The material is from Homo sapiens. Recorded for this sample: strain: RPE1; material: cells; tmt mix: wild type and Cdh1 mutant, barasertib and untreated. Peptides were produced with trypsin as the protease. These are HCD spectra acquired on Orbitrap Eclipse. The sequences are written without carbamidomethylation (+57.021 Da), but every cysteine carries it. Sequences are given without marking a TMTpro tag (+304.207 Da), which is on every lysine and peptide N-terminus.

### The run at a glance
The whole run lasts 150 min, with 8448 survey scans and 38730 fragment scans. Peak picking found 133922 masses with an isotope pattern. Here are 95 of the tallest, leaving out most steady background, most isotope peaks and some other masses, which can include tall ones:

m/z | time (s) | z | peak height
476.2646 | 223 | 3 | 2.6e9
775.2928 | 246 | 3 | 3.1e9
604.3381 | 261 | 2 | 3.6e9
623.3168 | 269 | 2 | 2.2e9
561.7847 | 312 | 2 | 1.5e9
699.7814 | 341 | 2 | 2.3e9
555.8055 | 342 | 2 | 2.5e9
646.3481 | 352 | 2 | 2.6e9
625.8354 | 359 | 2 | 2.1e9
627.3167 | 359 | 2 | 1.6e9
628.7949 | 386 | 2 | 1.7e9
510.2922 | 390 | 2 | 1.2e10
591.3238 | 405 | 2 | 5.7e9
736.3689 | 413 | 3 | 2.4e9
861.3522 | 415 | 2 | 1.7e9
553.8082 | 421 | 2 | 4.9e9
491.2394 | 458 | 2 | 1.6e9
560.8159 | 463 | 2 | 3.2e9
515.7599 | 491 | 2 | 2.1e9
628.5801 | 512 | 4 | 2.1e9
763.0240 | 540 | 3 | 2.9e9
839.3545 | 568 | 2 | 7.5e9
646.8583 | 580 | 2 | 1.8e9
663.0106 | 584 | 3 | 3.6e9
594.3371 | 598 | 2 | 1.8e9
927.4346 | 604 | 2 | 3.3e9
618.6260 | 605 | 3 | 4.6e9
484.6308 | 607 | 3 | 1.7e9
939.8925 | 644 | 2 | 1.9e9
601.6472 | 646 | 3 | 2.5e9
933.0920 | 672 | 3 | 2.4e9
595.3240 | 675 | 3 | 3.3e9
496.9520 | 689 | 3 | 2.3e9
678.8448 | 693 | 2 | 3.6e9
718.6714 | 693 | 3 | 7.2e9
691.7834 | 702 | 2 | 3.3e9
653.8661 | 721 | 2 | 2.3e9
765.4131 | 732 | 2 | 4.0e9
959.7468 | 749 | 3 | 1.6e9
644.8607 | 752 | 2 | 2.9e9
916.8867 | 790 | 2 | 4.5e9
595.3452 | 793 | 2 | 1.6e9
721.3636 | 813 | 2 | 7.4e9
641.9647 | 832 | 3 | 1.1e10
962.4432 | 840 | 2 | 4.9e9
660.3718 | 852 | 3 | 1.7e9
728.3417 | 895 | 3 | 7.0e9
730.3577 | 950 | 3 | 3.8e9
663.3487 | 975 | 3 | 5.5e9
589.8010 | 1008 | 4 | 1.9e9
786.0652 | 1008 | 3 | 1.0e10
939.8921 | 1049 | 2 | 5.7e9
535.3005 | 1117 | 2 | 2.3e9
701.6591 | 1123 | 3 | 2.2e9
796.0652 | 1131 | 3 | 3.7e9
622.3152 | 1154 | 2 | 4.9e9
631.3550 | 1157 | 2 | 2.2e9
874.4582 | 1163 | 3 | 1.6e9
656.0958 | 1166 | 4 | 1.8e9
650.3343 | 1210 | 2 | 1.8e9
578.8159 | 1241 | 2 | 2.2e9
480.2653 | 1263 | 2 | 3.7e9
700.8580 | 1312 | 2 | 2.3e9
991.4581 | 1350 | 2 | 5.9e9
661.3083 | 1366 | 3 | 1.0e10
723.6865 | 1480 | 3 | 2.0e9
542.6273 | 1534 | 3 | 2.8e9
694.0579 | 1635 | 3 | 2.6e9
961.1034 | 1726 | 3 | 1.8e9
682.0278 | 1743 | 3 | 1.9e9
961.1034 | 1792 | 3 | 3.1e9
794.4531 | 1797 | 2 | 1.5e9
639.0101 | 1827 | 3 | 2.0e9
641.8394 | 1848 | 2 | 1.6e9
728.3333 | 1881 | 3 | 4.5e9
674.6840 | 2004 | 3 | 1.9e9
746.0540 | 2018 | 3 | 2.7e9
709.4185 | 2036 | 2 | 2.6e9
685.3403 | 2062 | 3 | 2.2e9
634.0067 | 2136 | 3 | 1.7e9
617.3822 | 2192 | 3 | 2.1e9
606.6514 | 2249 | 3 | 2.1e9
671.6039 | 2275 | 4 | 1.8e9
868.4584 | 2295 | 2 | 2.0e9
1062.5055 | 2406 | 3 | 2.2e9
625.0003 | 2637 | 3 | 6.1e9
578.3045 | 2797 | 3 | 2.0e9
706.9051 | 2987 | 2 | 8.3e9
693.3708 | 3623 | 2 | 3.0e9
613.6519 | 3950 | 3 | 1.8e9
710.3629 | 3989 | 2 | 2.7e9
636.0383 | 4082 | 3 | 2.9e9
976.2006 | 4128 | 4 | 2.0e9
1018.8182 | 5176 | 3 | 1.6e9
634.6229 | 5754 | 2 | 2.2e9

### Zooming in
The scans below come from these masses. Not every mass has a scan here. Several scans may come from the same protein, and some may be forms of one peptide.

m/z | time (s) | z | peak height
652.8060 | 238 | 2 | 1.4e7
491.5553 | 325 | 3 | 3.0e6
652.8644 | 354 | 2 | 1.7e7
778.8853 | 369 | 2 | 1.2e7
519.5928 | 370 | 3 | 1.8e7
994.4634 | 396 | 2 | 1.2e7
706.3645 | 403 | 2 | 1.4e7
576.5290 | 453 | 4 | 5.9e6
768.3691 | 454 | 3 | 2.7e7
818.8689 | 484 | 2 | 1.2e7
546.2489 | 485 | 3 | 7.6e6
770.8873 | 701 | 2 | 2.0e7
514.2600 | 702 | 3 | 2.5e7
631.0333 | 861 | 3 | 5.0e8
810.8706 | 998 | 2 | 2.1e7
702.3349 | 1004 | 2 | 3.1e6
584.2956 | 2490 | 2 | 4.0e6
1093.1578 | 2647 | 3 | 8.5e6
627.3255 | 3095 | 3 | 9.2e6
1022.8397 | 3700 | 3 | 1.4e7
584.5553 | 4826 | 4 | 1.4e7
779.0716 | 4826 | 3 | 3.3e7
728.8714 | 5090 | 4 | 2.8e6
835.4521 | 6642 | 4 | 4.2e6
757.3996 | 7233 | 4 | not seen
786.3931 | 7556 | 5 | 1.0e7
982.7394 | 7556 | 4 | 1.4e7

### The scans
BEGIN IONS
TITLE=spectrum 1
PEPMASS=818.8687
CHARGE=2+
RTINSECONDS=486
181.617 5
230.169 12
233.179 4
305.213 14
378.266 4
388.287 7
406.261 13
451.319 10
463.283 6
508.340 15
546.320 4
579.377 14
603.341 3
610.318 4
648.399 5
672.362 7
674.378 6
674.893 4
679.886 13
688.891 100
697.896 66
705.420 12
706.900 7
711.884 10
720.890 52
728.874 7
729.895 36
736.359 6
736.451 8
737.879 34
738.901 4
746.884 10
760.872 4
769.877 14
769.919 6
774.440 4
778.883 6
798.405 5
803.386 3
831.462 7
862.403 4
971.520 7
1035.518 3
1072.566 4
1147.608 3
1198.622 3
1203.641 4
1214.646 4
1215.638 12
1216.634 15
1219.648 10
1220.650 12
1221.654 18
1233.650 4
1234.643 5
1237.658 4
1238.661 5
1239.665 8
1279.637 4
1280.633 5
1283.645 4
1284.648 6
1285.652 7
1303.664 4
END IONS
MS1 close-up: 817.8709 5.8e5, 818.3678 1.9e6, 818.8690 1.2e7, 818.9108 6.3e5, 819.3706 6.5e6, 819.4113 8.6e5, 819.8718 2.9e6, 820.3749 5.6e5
Peptide candidates:
1. TGM[+15.9949]GS[+79.9663]GS[+79.9663]AGK (90%)
Assigned peaks: 305.213 [tag ion], 378.266 [a1], 406.261 [b1], 451.319 [y1], 463.283 [b2], 508.340 [y2], 546.320 [b3-CH4SO], 579.377 [y3], 603.341 [b4-CH4SO], 610.318 [b3], 648.399 [y4-H3PO4], 705.420 [y5-H3PO4], 736.359 [b5-H3PO4], 769.877 [precursor-H3PO4²⁺]

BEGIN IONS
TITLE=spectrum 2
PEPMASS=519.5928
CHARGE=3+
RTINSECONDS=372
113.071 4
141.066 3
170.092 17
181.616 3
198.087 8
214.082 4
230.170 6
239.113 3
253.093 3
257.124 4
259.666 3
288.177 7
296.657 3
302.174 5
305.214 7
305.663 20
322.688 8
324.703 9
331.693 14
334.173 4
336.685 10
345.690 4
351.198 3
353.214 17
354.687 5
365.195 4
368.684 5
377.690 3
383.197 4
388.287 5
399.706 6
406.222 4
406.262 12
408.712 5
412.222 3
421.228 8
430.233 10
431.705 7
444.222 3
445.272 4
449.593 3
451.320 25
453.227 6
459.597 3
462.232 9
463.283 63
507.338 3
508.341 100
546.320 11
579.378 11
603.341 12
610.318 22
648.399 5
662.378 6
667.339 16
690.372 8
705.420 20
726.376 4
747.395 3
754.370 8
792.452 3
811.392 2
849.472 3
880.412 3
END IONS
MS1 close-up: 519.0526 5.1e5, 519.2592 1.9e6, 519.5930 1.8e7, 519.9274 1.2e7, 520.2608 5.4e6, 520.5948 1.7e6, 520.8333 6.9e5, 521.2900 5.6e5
Against scan 1, the neutral mass is about 79.97 Da lighter. Shared peaks include scan 1's b1, b2, b3, y1, y2 and y3.
Peptide candidates:
1. TGM[+15.9949]GSGS[+79.9663]AGK (99%)
Assigned peaks: 305.214 [tag ion], 324.703 [y4-H3PO4²⁺], 353.214 [y5-H3PO4²⁺], 406.262 [b1], 445.272 [b2-H2O], 451.320 [y1], 463.283 [b2], 508.341 [y2], 546.320 [b3-CH4SO], 579.378 [y3], 603.341 [b4-CH4SO], 610.318 [b3], 648.399 [y4-H3PO4], 667.339 [b4], 690.372 [b5-CH4SO], 705.420 [y5-H3PO4], 726.376 [a5], 747.395 [b6-CH4SO], 754.370 [b5], 792.452 [y6-H3PO4], 811.392 [b6], 849.472 [y7-H3PO4], 880.412 [b7-H3PO4]

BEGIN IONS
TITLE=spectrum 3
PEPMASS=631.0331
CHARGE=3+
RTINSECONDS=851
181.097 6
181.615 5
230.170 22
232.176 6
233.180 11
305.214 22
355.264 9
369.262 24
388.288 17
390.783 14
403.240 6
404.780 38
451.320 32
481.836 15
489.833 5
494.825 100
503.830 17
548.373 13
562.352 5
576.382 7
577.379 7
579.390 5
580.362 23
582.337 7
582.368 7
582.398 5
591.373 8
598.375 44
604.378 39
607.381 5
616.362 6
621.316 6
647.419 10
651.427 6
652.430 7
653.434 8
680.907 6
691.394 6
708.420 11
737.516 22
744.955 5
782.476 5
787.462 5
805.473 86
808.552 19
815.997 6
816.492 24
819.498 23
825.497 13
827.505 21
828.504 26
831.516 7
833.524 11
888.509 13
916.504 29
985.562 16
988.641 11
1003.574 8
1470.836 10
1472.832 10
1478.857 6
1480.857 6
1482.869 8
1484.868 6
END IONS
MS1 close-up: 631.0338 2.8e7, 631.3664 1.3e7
Peptide candidates:
1. KAPT[+79.9663]PQEK (99%)
Assigned peaks: 305.214 [tag ion], 369.262 [b1²⁺], 403.240 [y4²⁺], 404.780 [b2²⁺], 451.320 [y1], 494.825 [b4-H3PO4²⁺], 562.352 [y2-H2O], 580.362 [y2], 598.375 [precursor-H3PO4³⁺], 607.381 [b6-H3PO4²⁺], 691.394 [y3-NH3], 708.420 [y3], 737.516 [b1], 787.462 [y4-H2O], 805.473 [y4], 808.552 [b2], 888.509 [y5-H3PO4], 985.562 [y6-H3PO4], 988.641 [b4-H3PO4]

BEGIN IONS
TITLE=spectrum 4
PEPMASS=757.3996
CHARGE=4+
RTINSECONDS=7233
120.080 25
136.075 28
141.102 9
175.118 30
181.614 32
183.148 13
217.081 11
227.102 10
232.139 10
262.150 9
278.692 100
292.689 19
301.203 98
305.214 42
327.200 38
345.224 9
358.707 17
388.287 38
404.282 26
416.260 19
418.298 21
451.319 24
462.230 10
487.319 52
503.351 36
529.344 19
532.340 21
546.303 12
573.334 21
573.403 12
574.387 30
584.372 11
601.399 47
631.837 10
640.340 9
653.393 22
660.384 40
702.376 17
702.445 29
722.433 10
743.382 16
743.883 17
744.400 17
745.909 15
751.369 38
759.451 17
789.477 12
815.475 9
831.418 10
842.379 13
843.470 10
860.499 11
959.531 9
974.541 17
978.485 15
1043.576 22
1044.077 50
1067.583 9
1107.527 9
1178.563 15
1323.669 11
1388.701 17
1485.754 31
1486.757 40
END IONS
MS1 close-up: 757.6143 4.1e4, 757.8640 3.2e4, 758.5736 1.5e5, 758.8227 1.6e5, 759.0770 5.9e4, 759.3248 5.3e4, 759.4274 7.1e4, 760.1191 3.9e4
Peptide candidates:
1. LS[+79.9663]PCVPAKPPLAEFEEGLLDR (99%)
Assigned peaks: 120.080 [immonium F], 175.118 [y1], 305.214 [tag ion], 418.298 [b1], 487.319 [b2-H3PO4], 573.334 [y5], 584.372 [b3-H3PO4], 601.399 [PAK internal], 702.376 [y6], 722.433 [b8-H3PO4²⁺], 743.382 [y13²⁺], 743.883 [y13²⁺+i], 744.400 [b4-H3PO4], 831.418 [y7], 842.379 [b4], 843.470 [b5-H3PO4], 959.531 [y14²⁺], 978.485 [y8], 1043.576 [y16²⁺], 1044.077 [y16²⁺+i], 1107.527 [y9], 1178.563 [y10], 1388.701 [y12], 1485.754 [y13], 1486.757 [y13+i]

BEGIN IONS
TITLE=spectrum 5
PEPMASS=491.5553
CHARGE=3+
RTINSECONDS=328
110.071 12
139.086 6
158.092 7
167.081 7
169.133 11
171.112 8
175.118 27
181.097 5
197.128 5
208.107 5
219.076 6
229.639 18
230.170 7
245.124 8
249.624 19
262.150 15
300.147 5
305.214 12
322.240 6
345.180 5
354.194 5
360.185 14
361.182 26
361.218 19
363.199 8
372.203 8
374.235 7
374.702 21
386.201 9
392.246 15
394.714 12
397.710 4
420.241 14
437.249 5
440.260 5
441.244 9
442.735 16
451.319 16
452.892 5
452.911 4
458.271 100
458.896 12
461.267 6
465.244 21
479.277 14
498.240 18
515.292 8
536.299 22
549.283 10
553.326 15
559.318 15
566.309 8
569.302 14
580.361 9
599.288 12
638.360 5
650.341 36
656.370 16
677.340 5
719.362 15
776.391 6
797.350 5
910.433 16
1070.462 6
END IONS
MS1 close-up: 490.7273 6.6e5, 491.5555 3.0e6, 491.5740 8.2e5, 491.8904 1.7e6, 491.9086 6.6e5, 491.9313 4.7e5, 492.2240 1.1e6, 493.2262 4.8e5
Peptide candidates:
1. CLS[+79.9663]ETHGER (98%)
Assigned peaks: 110.071 [immonium H], 158.092 [y1-NH3], 175.118 [y1], 181.097 [y3²⁺], 249.624 [y4²⁺], 300.147 [y5²⁺], 305.214 [tag ion], 361.182 [y3], 437.249 [a1], 458.896 [precursor-H3PO4³⁺], 465.244 [b1], 498.240 [y4], 599.288 [y5], 776.391 [b4-H3PO4], 797.350 [y7-H3PO4], 910.433 [y8-H3PO4]

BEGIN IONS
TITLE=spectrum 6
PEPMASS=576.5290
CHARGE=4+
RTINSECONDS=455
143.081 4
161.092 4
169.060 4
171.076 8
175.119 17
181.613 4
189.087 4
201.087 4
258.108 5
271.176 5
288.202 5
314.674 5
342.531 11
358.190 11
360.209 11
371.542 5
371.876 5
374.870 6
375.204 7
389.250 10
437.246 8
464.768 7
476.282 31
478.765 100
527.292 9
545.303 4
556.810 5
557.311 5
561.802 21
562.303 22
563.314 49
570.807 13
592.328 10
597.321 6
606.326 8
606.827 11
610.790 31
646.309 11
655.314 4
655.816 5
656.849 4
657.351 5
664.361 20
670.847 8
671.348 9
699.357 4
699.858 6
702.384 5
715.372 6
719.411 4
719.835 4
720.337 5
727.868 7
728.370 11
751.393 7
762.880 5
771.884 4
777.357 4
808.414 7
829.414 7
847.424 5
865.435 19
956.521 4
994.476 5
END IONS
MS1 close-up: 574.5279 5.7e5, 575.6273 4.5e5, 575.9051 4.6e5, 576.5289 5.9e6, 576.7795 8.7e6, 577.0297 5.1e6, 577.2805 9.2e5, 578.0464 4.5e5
Peptide candidates:
1. GNSRPGT[+79.9663]PSAEGGSTSSTLR (99%)
Assigned peaks: 161.092 [ST-CO internal], 171.076 [ST-H2O internal], 175.119 [y1], 189.087 [ST internal], 201.087 [AE internal], 258.108 [AEG internal], 271.176 [y2-NH3], 288.202 [y2], 360.209 [b4²⁺], 389.250 [y3], 437.246 [b6²⁺], 476.282 [b2], 478.765 [b7-H3PO4²⁺], 527.292 [b8-H3PO4²⁺], 545.303 [b3-H2O], 563.314 [b3], 570.807 [b9-H3PO4²⁺], 606.326 [b10-H3PO4²⁺], 606.827 [b10-H3PO4²⁺+i], 610.790 [b9-H2O²⁺], 646.309 [b10-H2O²⁺], 655.314 [b10²⁺], 655.816 [b10²⁺+i], 664.361 [y6], 670.847 [b11-H3PO4²⁺], 671.348 [b11-H3PO4²⁺+i], 699.357 [b12-H3PO4²⁺], 699.858 [b12-H3PO4²⁺+i], 702.384 [b4-NH3], 719.411 [b4], 719.835 [b11²⁺], 720.337 [b11²⁺+i], 727.868 [b13-H3PO4²⁺], 728.370 [b13-H3PO4²⁺+i], 751.393 [y7], 808.414 [y8], 847.424 [y9-H2O], 865.435 [y9], 956.521 [b7-H3PO4], 994.476 [y10]

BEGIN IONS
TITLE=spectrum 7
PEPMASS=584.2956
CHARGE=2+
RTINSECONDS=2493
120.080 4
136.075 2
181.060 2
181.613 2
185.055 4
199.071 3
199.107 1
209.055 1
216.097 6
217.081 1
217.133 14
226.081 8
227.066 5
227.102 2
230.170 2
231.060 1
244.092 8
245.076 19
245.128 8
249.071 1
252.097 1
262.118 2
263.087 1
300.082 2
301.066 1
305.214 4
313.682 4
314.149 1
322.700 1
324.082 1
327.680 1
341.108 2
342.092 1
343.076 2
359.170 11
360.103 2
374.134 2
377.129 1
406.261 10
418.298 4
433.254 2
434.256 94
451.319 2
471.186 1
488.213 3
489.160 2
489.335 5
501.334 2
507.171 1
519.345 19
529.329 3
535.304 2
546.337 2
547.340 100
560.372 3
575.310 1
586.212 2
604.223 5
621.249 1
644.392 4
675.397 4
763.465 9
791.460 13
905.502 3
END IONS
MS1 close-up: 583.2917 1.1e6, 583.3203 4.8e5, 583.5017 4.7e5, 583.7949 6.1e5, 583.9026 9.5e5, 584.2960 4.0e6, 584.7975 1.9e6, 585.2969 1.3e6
Peptide candidates:
1. EIPFNED (95%)
Assigned peaks: 120.080 [immonium F], 216.097 [NE-CO internal], 217.133 [PF-CO internal], 226.081 [NE-H2O internal], 244.092 [NE internal], 245.076 [y2-H2O], 245.128 [PF internal], 262.118 [FN internal], 263.087 [y2], 305.214 [tag ion], 359.170 [PFN internal], 360.103 [y3-NH3], 377.129 [y3], 406.261 [a1], 434.256 [b1], 488.213 [PFNE internal], 507.171 [y4-NH3], 519.345 [a2], 529.329 [b2-H2O], 547.340 [b2], 604.223 [y5-NH3], 621.249 [y5], 644.392 [b3], 763.465 [a4], 791.460 [b4], 905.502 [b5]

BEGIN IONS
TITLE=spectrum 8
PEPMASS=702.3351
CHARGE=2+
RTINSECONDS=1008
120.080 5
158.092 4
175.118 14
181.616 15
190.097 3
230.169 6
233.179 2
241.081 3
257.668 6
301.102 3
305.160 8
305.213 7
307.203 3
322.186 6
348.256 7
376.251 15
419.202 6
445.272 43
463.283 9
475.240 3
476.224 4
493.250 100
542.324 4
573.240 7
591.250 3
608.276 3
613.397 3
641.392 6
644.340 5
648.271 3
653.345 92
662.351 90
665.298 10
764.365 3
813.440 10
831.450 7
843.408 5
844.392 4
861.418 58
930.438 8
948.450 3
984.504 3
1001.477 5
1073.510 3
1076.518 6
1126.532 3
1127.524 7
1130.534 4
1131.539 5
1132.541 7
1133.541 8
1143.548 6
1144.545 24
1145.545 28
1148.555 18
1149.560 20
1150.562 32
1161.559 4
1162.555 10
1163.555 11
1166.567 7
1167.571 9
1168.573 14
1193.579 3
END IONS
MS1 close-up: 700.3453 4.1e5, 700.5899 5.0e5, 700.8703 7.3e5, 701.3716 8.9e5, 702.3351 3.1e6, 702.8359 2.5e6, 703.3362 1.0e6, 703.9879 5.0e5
Peptide candidates:
1. AS[+79.9663]PVGDGNFR (99%)
Assigned peaks: 120.080 [immonium F], 158.092 [y1-NH3], 175.118 [y1], 305.160 [y2-NH3], 305.213 [tag ion], 322.186 [y2], 348.256 [a1], 376.251 [b1], 419.202 [y3-NH3], 445.272 [b2-H3PO4], 475.240 [y4-H2O], 476.224 [y4-NH3], 493.250 [y4], 542.324 [b3-H3PO4], 591.250 [y5-NH3], 608.276 [y5], 641.392 [b4-H3PO4], 648.271 [y6-NH3], 653.345 [precursor-H3PO4²⁺], 665.298 [y6], 764.365 [y7], 813.440 [b6-H3PO4], 843.408 [y8-H2O], 844.392 [y8-NH3], 861.418 [y8], 930.438 [y9-H3PO4], 984.504 [b8-H3PO4]

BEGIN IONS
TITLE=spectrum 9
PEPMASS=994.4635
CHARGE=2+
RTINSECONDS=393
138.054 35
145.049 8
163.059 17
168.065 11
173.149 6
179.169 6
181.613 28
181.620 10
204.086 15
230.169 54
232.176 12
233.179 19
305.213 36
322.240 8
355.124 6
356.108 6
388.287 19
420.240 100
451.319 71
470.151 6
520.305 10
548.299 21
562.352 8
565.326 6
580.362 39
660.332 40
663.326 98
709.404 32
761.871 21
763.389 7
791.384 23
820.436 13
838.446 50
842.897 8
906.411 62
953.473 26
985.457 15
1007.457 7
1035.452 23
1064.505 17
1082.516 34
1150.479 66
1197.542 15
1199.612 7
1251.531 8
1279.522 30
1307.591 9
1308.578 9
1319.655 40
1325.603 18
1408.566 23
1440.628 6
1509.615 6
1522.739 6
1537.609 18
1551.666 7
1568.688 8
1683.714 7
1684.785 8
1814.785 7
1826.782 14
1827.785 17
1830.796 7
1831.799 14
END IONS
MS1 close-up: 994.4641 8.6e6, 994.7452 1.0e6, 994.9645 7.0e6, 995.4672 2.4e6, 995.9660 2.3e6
Peptide candidates:
1. DQDQDEDEEEK (99%)
Assigned peaks: 305.213 [tag ion], 420.240 [b1], 451.319 [y1], 520.305 [a2], 548.299 [b2], 562.352 [y2-H2O], 580.362 [y2], 663.326 [b3], 709.404 [y3], 763.389 [a4], 791.384 [b4], 820.436 [y4-H2O], 838.446 [y4], 906.411 [b5], 953.473 [y5], 985.457 [precursor-H2O²⁺], 1007.457 [a6], 1035.452 [b6], 1064.505 [y6-H2O], 1082.516 [y6], 1150.479 [b7], 1197.542 [y7], 1251.531 [a8], 1279.522 [b8], 1307.591 [y8-H2O], 1308.578 [y8-NH3], 1325.603 [y8], 1408.566 [b9], 1440.628 [y9], 1509.615 [a10], 1537.609 [b10], 1551.666 [y10-NH3], 1568.688 [y10]

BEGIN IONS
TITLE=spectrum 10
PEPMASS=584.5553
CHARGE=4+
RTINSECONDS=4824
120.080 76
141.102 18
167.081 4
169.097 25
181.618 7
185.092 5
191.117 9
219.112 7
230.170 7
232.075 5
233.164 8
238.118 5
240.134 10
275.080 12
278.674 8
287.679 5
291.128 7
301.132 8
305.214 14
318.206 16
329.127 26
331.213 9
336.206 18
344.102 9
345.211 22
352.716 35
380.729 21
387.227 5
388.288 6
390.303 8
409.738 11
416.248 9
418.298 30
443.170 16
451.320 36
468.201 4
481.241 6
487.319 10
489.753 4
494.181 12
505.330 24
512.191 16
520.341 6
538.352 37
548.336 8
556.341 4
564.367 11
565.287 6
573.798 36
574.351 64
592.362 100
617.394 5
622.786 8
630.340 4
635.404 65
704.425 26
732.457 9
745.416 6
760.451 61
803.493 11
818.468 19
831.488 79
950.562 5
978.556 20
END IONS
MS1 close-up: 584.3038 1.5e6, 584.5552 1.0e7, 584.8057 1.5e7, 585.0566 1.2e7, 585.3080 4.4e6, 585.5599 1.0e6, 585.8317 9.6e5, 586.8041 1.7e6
Peptide candidates:
1. LSSPAAFLPACNS[+79.9663]PSK (99%)
Assigned peaks: 120.080 [immonium F], 141.102 [PA-CO internal], 167.081 [SP-H2O internal], 169.097 [PA internal], 185.092 [SP internal], 191.117 [AF-CO internal], 219.112 [AF internal], 232.075 [AC internal], 240.134 [PAA internal], 275.080 [CN internal], 305.214 [tag ion], 318.206 [y3²⁺], 329.127 [PAC internal], 352.716 [y4-H3PO4²⁺], 390.303 [a1], 409.738 [y5-H3PO4²⁺], 418.298 [b1], 443.170 [PACN internal], 451.320 [y1], 487.319 [b2-H2O], 489.753 [y6-H3PO4²⁺], 505.330 [b2], 520.341 [y2-H2O], 538.352 [y2], 564.367 [a3], 573.798 [y8-H3PO4²⁺], 574.351 [b3-H2O], 592.362 [b3], 617.394 [y3-H2O], 622.786 [y8²⁺], 630.340 [y9-H3PO4²⁺], 635.404 [y3], 704.425 [y4-H3PO4], 732.457 [a5], 760.451 [b5], 803.493 [a6], 818.468 [y5-H3PO4], 831.488 [b6], 950.562 [a7], 978.556 [b7]

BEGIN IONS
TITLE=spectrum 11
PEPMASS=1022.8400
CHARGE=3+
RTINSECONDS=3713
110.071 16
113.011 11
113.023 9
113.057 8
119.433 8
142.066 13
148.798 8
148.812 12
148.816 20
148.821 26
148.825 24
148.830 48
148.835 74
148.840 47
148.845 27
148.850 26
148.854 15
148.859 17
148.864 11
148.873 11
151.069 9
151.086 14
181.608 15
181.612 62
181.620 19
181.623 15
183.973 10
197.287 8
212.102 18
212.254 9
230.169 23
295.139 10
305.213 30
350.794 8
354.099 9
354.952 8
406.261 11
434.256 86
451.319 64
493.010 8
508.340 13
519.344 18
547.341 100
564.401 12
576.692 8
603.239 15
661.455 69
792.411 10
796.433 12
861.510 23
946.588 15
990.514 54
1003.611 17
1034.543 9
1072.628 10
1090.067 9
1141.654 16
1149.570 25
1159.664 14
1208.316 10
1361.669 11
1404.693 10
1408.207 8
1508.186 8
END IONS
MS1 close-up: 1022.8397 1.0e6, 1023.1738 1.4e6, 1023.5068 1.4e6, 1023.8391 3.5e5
Peptide candidates:
1. EIPFNEDPNPNTHSS[+79.9663]GPSTPLK (80%)
2. EIPFNEDPNPNTHS[+79.9663]SGPSTPLK (15%)
The site of the modification is ambiguous.
Assigned peaks for the first candidate: 110.071 [immonium H], 305.213 [tag ion], 406.261 [a1], 434.256 [b1], 451.319 [y1], 519.344 [a2], 547.341 [b2], 564.401 [y2], 603.239 [PFNED internal], 661.455 [y3], 946.588 [y6], 1003.611 [y7], 1034.543 [b6], 1072.628 [y8-H3PO4], 1149.570 [b7], 1159.664 [y9-H3PO4]

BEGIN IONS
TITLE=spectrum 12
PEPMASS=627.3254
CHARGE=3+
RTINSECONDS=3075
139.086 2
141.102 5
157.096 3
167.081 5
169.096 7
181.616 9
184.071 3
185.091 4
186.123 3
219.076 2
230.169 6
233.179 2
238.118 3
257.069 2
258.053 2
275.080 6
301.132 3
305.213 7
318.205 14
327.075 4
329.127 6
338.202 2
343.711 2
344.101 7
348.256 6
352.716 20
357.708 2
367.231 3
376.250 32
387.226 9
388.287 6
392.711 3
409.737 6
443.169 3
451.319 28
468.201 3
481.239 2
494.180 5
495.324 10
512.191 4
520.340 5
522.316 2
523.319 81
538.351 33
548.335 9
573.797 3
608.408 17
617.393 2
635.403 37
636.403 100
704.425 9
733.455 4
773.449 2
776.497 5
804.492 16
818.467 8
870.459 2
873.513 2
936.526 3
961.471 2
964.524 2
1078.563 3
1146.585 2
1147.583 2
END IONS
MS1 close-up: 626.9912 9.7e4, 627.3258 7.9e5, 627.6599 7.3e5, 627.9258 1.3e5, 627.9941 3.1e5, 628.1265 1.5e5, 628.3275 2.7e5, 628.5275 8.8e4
Against scan 10, the neutral mass is about 455.24 Da lighter. The peaks in common include that scan's y1, y2, y3 and y3²⁺. Shifted by that mass: scan 10's b6 to 376.250 (b1 here), b7 to 523.319 (b2 here).
Peptide candidates:
1. AFLPACNS[+79.9663]PSK (99%)
Assigned peaks: 141.102 [PA-CO internal], 157.096 [PS-CO internal], 167.081 [PS-H2O internal], 169.096 [PA internal], 185.091 [PS internal], 275.080 [CN internal], 305.213 [tag ion], 318.205 [y3²⁺], 329.127 [PAC internal], 348.256 [a1], 352.716 [y4-H3PO4²⁺], 376.250 [b1], 409.737 [y5-H3PO4²⁺], 443.169 [PACN internal], 451.319 [y1], 495.324 [a2], 520.340 [y2-H2O], 523.319 [b2], 538.351 [y2], 573.797 [y8-H3PO4²⁺], 608.408 [a3], 617.393 [y3-H2O], 635.403 [y3], 636.403 [b3], 704.425 [y4-H3PO4], 733.455 [b4], 776.497 [a5], 804.492 [b5], 818.467 [y5-H3PO4], 936.526 [a6], 964.524 [b6], 1078.563 [b7], 1146.585 [y8-H3PO4], 1147.583 [b8-H3PO4]

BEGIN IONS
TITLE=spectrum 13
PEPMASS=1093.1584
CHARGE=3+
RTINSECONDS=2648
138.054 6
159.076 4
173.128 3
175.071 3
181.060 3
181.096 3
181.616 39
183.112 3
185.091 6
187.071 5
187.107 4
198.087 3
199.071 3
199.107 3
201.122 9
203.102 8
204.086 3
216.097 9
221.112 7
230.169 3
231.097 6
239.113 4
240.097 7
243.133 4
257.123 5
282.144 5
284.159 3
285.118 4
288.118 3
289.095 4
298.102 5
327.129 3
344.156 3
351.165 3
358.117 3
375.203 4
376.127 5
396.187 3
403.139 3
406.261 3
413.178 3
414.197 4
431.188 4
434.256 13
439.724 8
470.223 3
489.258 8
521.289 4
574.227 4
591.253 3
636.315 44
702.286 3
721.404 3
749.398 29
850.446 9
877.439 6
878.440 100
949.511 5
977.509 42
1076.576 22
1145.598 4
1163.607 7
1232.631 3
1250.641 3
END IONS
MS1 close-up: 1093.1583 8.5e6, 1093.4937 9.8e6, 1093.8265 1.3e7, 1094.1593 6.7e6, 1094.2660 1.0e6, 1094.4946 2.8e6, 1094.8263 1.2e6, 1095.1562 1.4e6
Peptide candidates:
1. ESDLEVVSSQQPTTNCQSSCTEGEVTT (90%)
Assigned peaks: 159.076 [EG-CO internal], 173.128 [VT-CO internal], 175.071 [SS internal], 181.096 [PT-H2O internal], 183.112 [VT-H2O internal], 187.071 [EG internal], 187.107 [VS internal], 198.087 [SQ-H2O internal], 199.107 [PT internal], 201.122 [VT internal], 203.102 [y2-H2O], 216.097 [SQ internal], 221.112 [y2], 231.097 [TE internal], 243.133 [LE internal], 257.123 [QQ internal], 288.118 [TEG internal], 289.095 [CQ internal], 344.156 [SQQ internal], 358.117 [TNC-H2O internal], 376.127 [TNC internal], 403.139 [NCQ internal], 406.261 [a1], 414.197 [PTTN internal], 431.188 [SSQQ internal], 434.256 [b1], 521.289 [b2], 574.227 [PTTNC internal], 636.315 [b3], 702.286 [PTTNCQ internal], 721.404 [a4], 749.398 [b4], 850.446 [a5], 878.440 [b5], 949.511 [a6], 977.509 [b6], 1076.576 [b7], 1145.598 [b8-H2O], 1163.607 [b8], 1232.631 [b9-H2O], 1250.641 [b9]

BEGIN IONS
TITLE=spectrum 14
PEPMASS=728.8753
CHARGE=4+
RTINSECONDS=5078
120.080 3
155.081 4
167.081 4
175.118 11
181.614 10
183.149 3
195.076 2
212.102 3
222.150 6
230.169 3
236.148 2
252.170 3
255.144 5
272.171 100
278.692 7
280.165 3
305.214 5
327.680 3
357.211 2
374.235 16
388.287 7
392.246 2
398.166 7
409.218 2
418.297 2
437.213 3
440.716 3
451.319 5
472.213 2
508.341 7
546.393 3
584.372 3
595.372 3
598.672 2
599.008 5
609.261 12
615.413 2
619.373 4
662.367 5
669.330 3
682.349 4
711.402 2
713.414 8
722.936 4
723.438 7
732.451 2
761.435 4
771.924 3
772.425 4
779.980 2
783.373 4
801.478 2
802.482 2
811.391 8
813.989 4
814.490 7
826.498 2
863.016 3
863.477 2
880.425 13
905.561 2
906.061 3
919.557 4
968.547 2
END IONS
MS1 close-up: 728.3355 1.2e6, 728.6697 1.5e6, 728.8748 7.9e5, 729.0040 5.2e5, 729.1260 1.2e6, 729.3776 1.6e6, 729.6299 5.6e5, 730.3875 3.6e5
Peptide candidates:
1. S[+79.9663]PLELGEKLS[+79.9663]PLPGGPGAGDPR (90%)
Assigned peaks: 155.081 [PG internal], 175.118 [y1], 212.102 [PGG internal], 255.144 [y2-NH3], 272.171 [y2], 305.214 [tag ion], 398.166 [PGAGD internal], 437.213 [PGGPGA internal], 440.716 [y10²⁺], 472.213 [b1], 546.393 [KL internal], 584.372 [b3-H3PO4], 619.373 [GEK internal], 669.330 [y7], 682.349 [b3], 713.414 [b4-H3PO4], 722.936 [b8-H3PO4²⁺], 723.438 [b8-H3PO4²⁺+i], 732.451 [LGEK internal], 771.924 [b8²⁺], 772.425 [b8²⁺+i], 783.373 [y9], 811.391 [b4], 826.498 [b5-H3PO4], 880.425 [y10]

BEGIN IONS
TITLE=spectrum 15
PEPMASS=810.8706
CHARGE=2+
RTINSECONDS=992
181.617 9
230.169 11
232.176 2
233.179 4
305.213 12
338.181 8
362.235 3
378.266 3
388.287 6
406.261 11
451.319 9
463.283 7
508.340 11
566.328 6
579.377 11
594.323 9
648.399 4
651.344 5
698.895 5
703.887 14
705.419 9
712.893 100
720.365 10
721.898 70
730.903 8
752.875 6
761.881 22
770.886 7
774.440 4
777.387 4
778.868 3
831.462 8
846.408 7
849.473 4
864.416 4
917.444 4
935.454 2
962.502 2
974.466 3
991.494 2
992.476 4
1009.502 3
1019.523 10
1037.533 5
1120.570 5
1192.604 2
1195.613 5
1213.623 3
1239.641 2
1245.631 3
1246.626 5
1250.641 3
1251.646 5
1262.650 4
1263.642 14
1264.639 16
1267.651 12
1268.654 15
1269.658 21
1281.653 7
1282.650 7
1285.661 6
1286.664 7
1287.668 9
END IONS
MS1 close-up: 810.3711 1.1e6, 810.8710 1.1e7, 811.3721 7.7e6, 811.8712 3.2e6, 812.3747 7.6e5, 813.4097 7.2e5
Compared with scan 1, the neutral mass is about 16.00 Da lighter. The peaks in common include scan 1's b1, b2, y1, y2 and y3. Moved by the same mass: that scan's b3 to 594.323.
Peptide candidates:
1. TGMGS[+79.9663]GS[+79.9663]AGK (99%)
Assigned peaks: 305.213 [tag ion], 378.266 [a1], 406.261 [b1], 451.319 [y1], 463.283 [b2], 508.340 [y2], 566.328 [a3], 579.377 [y3], 594.323 [b3], 648.399 [y4-H3PO4], 651.344 [b4], 705.419 [y5-H3PO4], 720.365 [b5-H3PO4], 761.881 [precursor-H3PO4²⁺], 777.387 [b6-H3PO4]

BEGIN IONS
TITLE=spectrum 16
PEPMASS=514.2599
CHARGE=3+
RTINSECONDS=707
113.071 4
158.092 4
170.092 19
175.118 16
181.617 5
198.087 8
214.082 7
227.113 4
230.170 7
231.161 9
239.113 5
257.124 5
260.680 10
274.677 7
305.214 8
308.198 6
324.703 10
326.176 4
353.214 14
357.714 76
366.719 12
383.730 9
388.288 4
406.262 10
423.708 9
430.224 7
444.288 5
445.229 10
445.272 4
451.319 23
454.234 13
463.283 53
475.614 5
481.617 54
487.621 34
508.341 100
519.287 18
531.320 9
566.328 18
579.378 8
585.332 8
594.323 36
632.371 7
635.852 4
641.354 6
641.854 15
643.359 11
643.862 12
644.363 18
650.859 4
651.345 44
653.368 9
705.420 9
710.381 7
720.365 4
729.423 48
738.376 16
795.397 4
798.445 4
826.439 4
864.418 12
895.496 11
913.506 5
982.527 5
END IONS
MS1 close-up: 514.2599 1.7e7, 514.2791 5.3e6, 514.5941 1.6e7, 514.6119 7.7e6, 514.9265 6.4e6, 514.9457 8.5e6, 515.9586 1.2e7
Relative to scan 15, this peptide measures about 79.97 Da lighter. The peaks in common include that scan's b1, b2, b3, b4, y1, y2 and y3.
Peptide candidates:
1. TGMGSGS[+79.9663]AGK (99%)
Assigned peaks: 305.214 [tag ion], 324.703 [y4-H3PO4²⁺], 353.214 [y5-H3PO4²⁺], 406.262 [b1], 445.272 [b2-H2O], 451.319 [y1], 463.283 [b2], 508.341 [y2], 566.328 [a3], 579.378 [y3], 594.323 [b3], 651.345 [b4], 705.420 [y5-H3PO4], 710.381 [a5], 720.365 [b5-H2O], 738.376 [b5], 795.397 [b6], 864.418 [b7-H3PO4]

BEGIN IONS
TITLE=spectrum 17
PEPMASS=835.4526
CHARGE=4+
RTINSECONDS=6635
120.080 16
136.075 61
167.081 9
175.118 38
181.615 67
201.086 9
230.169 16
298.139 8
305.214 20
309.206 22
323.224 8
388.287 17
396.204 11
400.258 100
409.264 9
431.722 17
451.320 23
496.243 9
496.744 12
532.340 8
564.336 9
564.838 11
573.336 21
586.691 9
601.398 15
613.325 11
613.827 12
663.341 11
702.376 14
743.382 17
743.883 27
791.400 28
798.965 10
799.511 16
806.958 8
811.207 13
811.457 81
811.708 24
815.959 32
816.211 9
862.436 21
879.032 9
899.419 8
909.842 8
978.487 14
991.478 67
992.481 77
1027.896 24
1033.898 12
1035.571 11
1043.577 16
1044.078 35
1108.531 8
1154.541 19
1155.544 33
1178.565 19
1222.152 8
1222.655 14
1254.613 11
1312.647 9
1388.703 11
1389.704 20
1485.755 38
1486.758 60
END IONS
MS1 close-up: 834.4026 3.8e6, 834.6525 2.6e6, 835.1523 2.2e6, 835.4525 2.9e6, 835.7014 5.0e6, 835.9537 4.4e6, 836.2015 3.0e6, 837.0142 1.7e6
Relative to scan 4, the neutral mass is about 312.21 Da heavier. The peaks in common include that scan's y5, y6, y8, y10, y12, y13, y13²⁺ and y16²⁺.
Peptide candidates:
1. VGRLS[+79.9663]PCVPAKPPLAEFEEGLLDR (90%)
Assigned peaks: 120.080 [immonium F], 175.118 [y1], 305.214 [tag ion], 309.206 [b3²⁺], 400.258 [b5-H3PO4²⁺], 573.336 [y5], 601.398 [PAK internal], 702.376 [y6], 743.382 [y13²⁺], 743.883 [y13²⁺+i], 799.511 [b5-H3PO4], 978.487 [y8], 1043.577 [y16²⁺], 1044.078 [y16²⁺+i], 1178.565 [y10], 1388.703 [y12], 1485.755 [y13], 1486.758 [y13+i]

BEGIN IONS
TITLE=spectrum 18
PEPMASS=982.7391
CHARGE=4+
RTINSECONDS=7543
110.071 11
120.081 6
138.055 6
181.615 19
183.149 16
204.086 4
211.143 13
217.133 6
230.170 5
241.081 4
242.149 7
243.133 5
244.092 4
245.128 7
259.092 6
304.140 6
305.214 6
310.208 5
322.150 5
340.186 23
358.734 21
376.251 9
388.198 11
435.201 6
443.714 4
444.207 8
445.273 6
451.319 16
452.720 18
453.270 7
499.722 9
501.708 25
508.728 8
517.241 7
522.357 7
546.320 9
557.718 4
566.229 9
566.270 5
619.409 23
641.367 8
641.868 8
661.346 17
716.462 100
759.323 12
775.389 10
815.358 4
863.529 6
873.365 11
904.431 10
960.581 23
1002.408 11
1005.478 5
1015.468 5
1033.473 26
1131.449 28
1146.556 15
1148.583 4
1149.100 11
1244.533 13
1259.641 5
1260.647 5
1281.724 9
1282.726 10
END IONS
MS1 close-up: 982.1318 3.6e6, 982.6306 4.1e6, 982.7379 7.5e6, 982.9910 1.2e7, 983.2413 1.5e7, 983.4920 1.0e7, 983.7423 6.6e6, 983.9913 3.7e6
Peptide candidates:
1. AS[+79.9663]TDNEELLQFPLELCSDSLPSHPFPPAK (85%)
2. AST[+79.9663]DNEELLQFPLELCSDSLPSHPFPPAK (15%)
The site of the modification is ambiguous.
Assigned peaks for the first candidate: 110.071 [immonium H], 120.081 [immonium F], 183.149 [PL-CO internal], 211.143 [PL internal], 217.133 [FP-CO internal], 241.081 [EE-H2O internal], 242.149 [LQ internal], 243.133 [EL internal], 244.092 [NE internal], 245.128 [FP internal], 259.092 [EE internal], 304.140 [PSH-H2O internal], 305.214 [tag ion], 310.208 [y3²⁺], 322.150 [PSH internal], 340.186 [PLE internal], 358.734 [y4²⁺], 376.251 [b1], 445.273 [b2-H3PO4], 451.319 [y1], 453.270 [PLEL internal], 522.357 [y2], 546.320 [b3-H3PO4], 566.270 [PSHPF internal], 619.409 [y3], 641.367 [y9²⁺], 641.868 [y9²⁺+i], 661.346 [b4-H3PO4], 716.462 [y4], 759.323 [b4], 775.389 [b5-H3PO4], 863.529 [y5], 873.365 [b5], 904.431 [b6-H3PO4], 960.581 [y6], 1002.408 [b6], 1033.473 [b7-H3PO4], 1131.449 [b7], 1146.556 [b8-H3PO4], 1244.533 [b8], 1259.641 [b9-H3PO4], 1260.647 [b9-H3PO4+i], 1281.724 [y9], 1282.726 [y9+i]

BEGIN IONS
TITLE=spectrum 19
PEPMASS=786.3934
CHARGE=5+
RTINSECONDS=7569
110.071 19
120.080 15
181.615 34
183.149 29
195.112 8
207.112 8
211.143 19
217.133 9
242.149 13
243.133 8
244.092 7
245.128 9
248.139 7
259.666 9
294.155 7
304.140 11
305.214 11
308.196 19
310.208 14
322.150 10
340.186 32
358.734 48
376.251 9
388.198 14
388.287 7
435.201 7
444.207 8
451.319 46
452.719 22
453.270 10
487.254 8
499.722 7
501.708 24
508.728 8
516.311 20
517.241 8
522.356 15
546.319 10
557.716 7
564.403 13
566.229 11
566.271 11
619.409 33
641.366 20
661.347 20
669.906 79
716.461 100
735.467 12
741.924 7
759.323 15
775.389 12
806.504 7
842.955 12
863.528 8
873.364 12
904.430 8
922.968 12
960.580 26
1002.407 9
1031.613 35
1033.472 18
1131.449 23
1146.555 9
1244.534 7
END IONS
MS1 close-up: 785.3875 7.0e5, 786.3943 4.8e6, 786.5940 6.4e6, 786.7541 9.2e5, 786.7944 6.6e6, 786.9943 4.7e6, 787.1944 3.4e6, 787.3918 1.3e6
The same neutral mass as scan 18, in a different charge state and at about the same time. Recurring here: scan 18's y2, y3, y3²⁺, y4, y4²⁺, y5, y6 and y9²⁺.
Peptide candidates:
1. AS[+79.9663]TDNEELLQFPLELCSDSLPSHPFPPAK (70%)
2. AST[+79.9663]DNEELLQFPLELCSDSLPSHPFPPAK (30%)
The site of the modification is ambiguous.
Assigned peaks for the first candidate: 110.071 [immonium H], 120.080 [immonium F], 183.149 [PL-CO internal], 195.112 [PP internal], 211.143 [PL internal], 217.133 [FP-CO internal], 242.149 [LQ internal], 243.133 [EL internal], 244.092 [NE internal], 245.128 [FP internal], 304.140 [PSH-H2O internal], 305.214 [tag ion], 310.208 [y3²⁺], 322.150 [PSH internal], 340.186 [PLE internal], 358.734 [y4²⁺], 376.251 [b1], 451.319 [y1], 453.270 [PLEL internal], 487.254 [FPLE internal], 522.356 [y2], 546.319 [b3-H3PO4], 566.271 [PSHPF internal], 619.409 [y3], 641.366 [y9²⁺], 661.347 [b4-H3PO4], 716.461 [y4], 759.323 [b4], 775.389 [b5-H3PO4], 863.528 [y5], 873.364 [b5], 904.430 [b6-H3PO4], 960.580 [y6], 1002.407 [b6], 1033.472 [b7-H3PO4], 1131.449 [b7], 1146.555 [b8-H3PO4], 1244.534 [b8]

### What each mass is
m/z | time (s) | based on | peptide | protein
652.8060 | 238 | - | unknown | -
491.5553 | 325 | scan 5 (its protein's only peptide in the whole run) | CLS[+79.9663]ETHGER | CBX4 (rests on one peptide)
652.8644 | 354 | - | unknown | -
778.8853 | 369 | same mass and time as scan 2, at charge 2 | TGM[+15.9949]GSGS[+79.9663]AGK | C2CD5
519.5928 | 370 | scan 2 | TGM[+15.9949]GSGS[+79.9663]AGK | C2CD5
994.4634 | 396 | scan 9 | DQDQDEDEEEK | GTF2F1
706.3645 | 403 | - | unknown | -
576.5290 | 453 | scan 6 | GNSRPGT[+79.9663]PSAEGGSTSSTLR | GTF2F1
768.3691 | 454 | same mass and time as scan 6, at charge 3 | GNSRPGT[+79.9663]PSAEGGSTSSTLR | GTF2F1
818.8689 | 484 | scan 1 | TGM[+15.9949]GS[+79.9663]GS[+79.9663]AGK | C2CD5
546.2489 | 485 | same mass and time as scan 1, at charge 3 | TGM[+15.9949]GS[+79.9663]GS[+79.9663]AGK | C2CD5
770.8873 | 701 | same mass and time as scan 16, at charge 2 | TGMGSGS[+79.9663]AGK | C2CD5
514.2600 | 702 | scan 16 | TGMGSGS[+79.9663]AGK | C2CD5
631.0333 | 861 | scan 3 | KAPT[+79.9663]PQEK | GTF2F1
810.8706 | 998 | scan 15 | TGMGS[+79.9663]GS[+79.9663]AGK | C2CD5
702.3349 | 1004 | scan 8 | AS[+79.9663]PVGDGNFR | C2CD5
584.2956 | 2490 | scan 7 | EIPFNED | C2CD5
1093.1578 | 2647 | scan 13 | ESDLEVVSSQQPTTNCQSSCTEGEVTT | C2CD5
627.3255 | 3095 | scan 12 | AFLPACNS[+79.9663]PSK | C2CD5
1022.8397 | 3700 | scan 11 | EIPFNEDPNPNTHSS[+79.9663]GPSTPLK (site uncertain) | C2CD5
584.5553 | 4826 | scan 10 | LSSPAAFLPACNS[+79.9663]PSK | C2CD5
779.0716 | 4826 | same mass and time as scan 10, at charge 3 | LSSPAAFLPACNS[+79.9663]PSK | C2CD5
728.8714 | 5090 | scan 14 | S[+79.9663]PLELGEKLS[+79.9663]PLPGGPGAGDPR | NAB2
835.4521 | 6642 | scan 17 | VGRLS[+79.9663]PCVPAKPPLAEFEEGLLDR | NAB2
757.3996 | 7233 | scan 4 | LS[+79.9663]PCVPAKPPLAEFEEGLLDR | NAB2
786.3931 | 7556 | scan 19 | AS[+79.9663]TDNEELLQFPLELCSDSLPSHPFPPAK (site uncertain) | C2CD5
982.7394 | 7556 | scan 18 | AS[+79.9663]TDNEELLQFPLELCSDSLPSHPFPPAK (site uncertain) | C2CD5

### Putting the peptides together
- Scans 1, 2, 7, 8, 10, 11, 12, 13, 15, 16, 18 and 19: 8 peptides of C2 domain-containing protein 5 (C2CD5, Q86YS7). These scans cover residues 248-263, 267-288, 317-326, 816-844, 851-860 and 974-1000 of its 1000 residues.
- Scans 3, 6 and 9: 3 peptides of General transcription factor IIF subunit 1 (GTF2F1, P35269). These scans cover residues 184-194, 328-335 and 383-402 of its 517 residues.
- Scans 4, 14 and 17: 3 peptides of NGFI-A-binding protein 2 (NAB2, Q15742). These scans cover residues 162-183 and 475-498 of its 525 residues.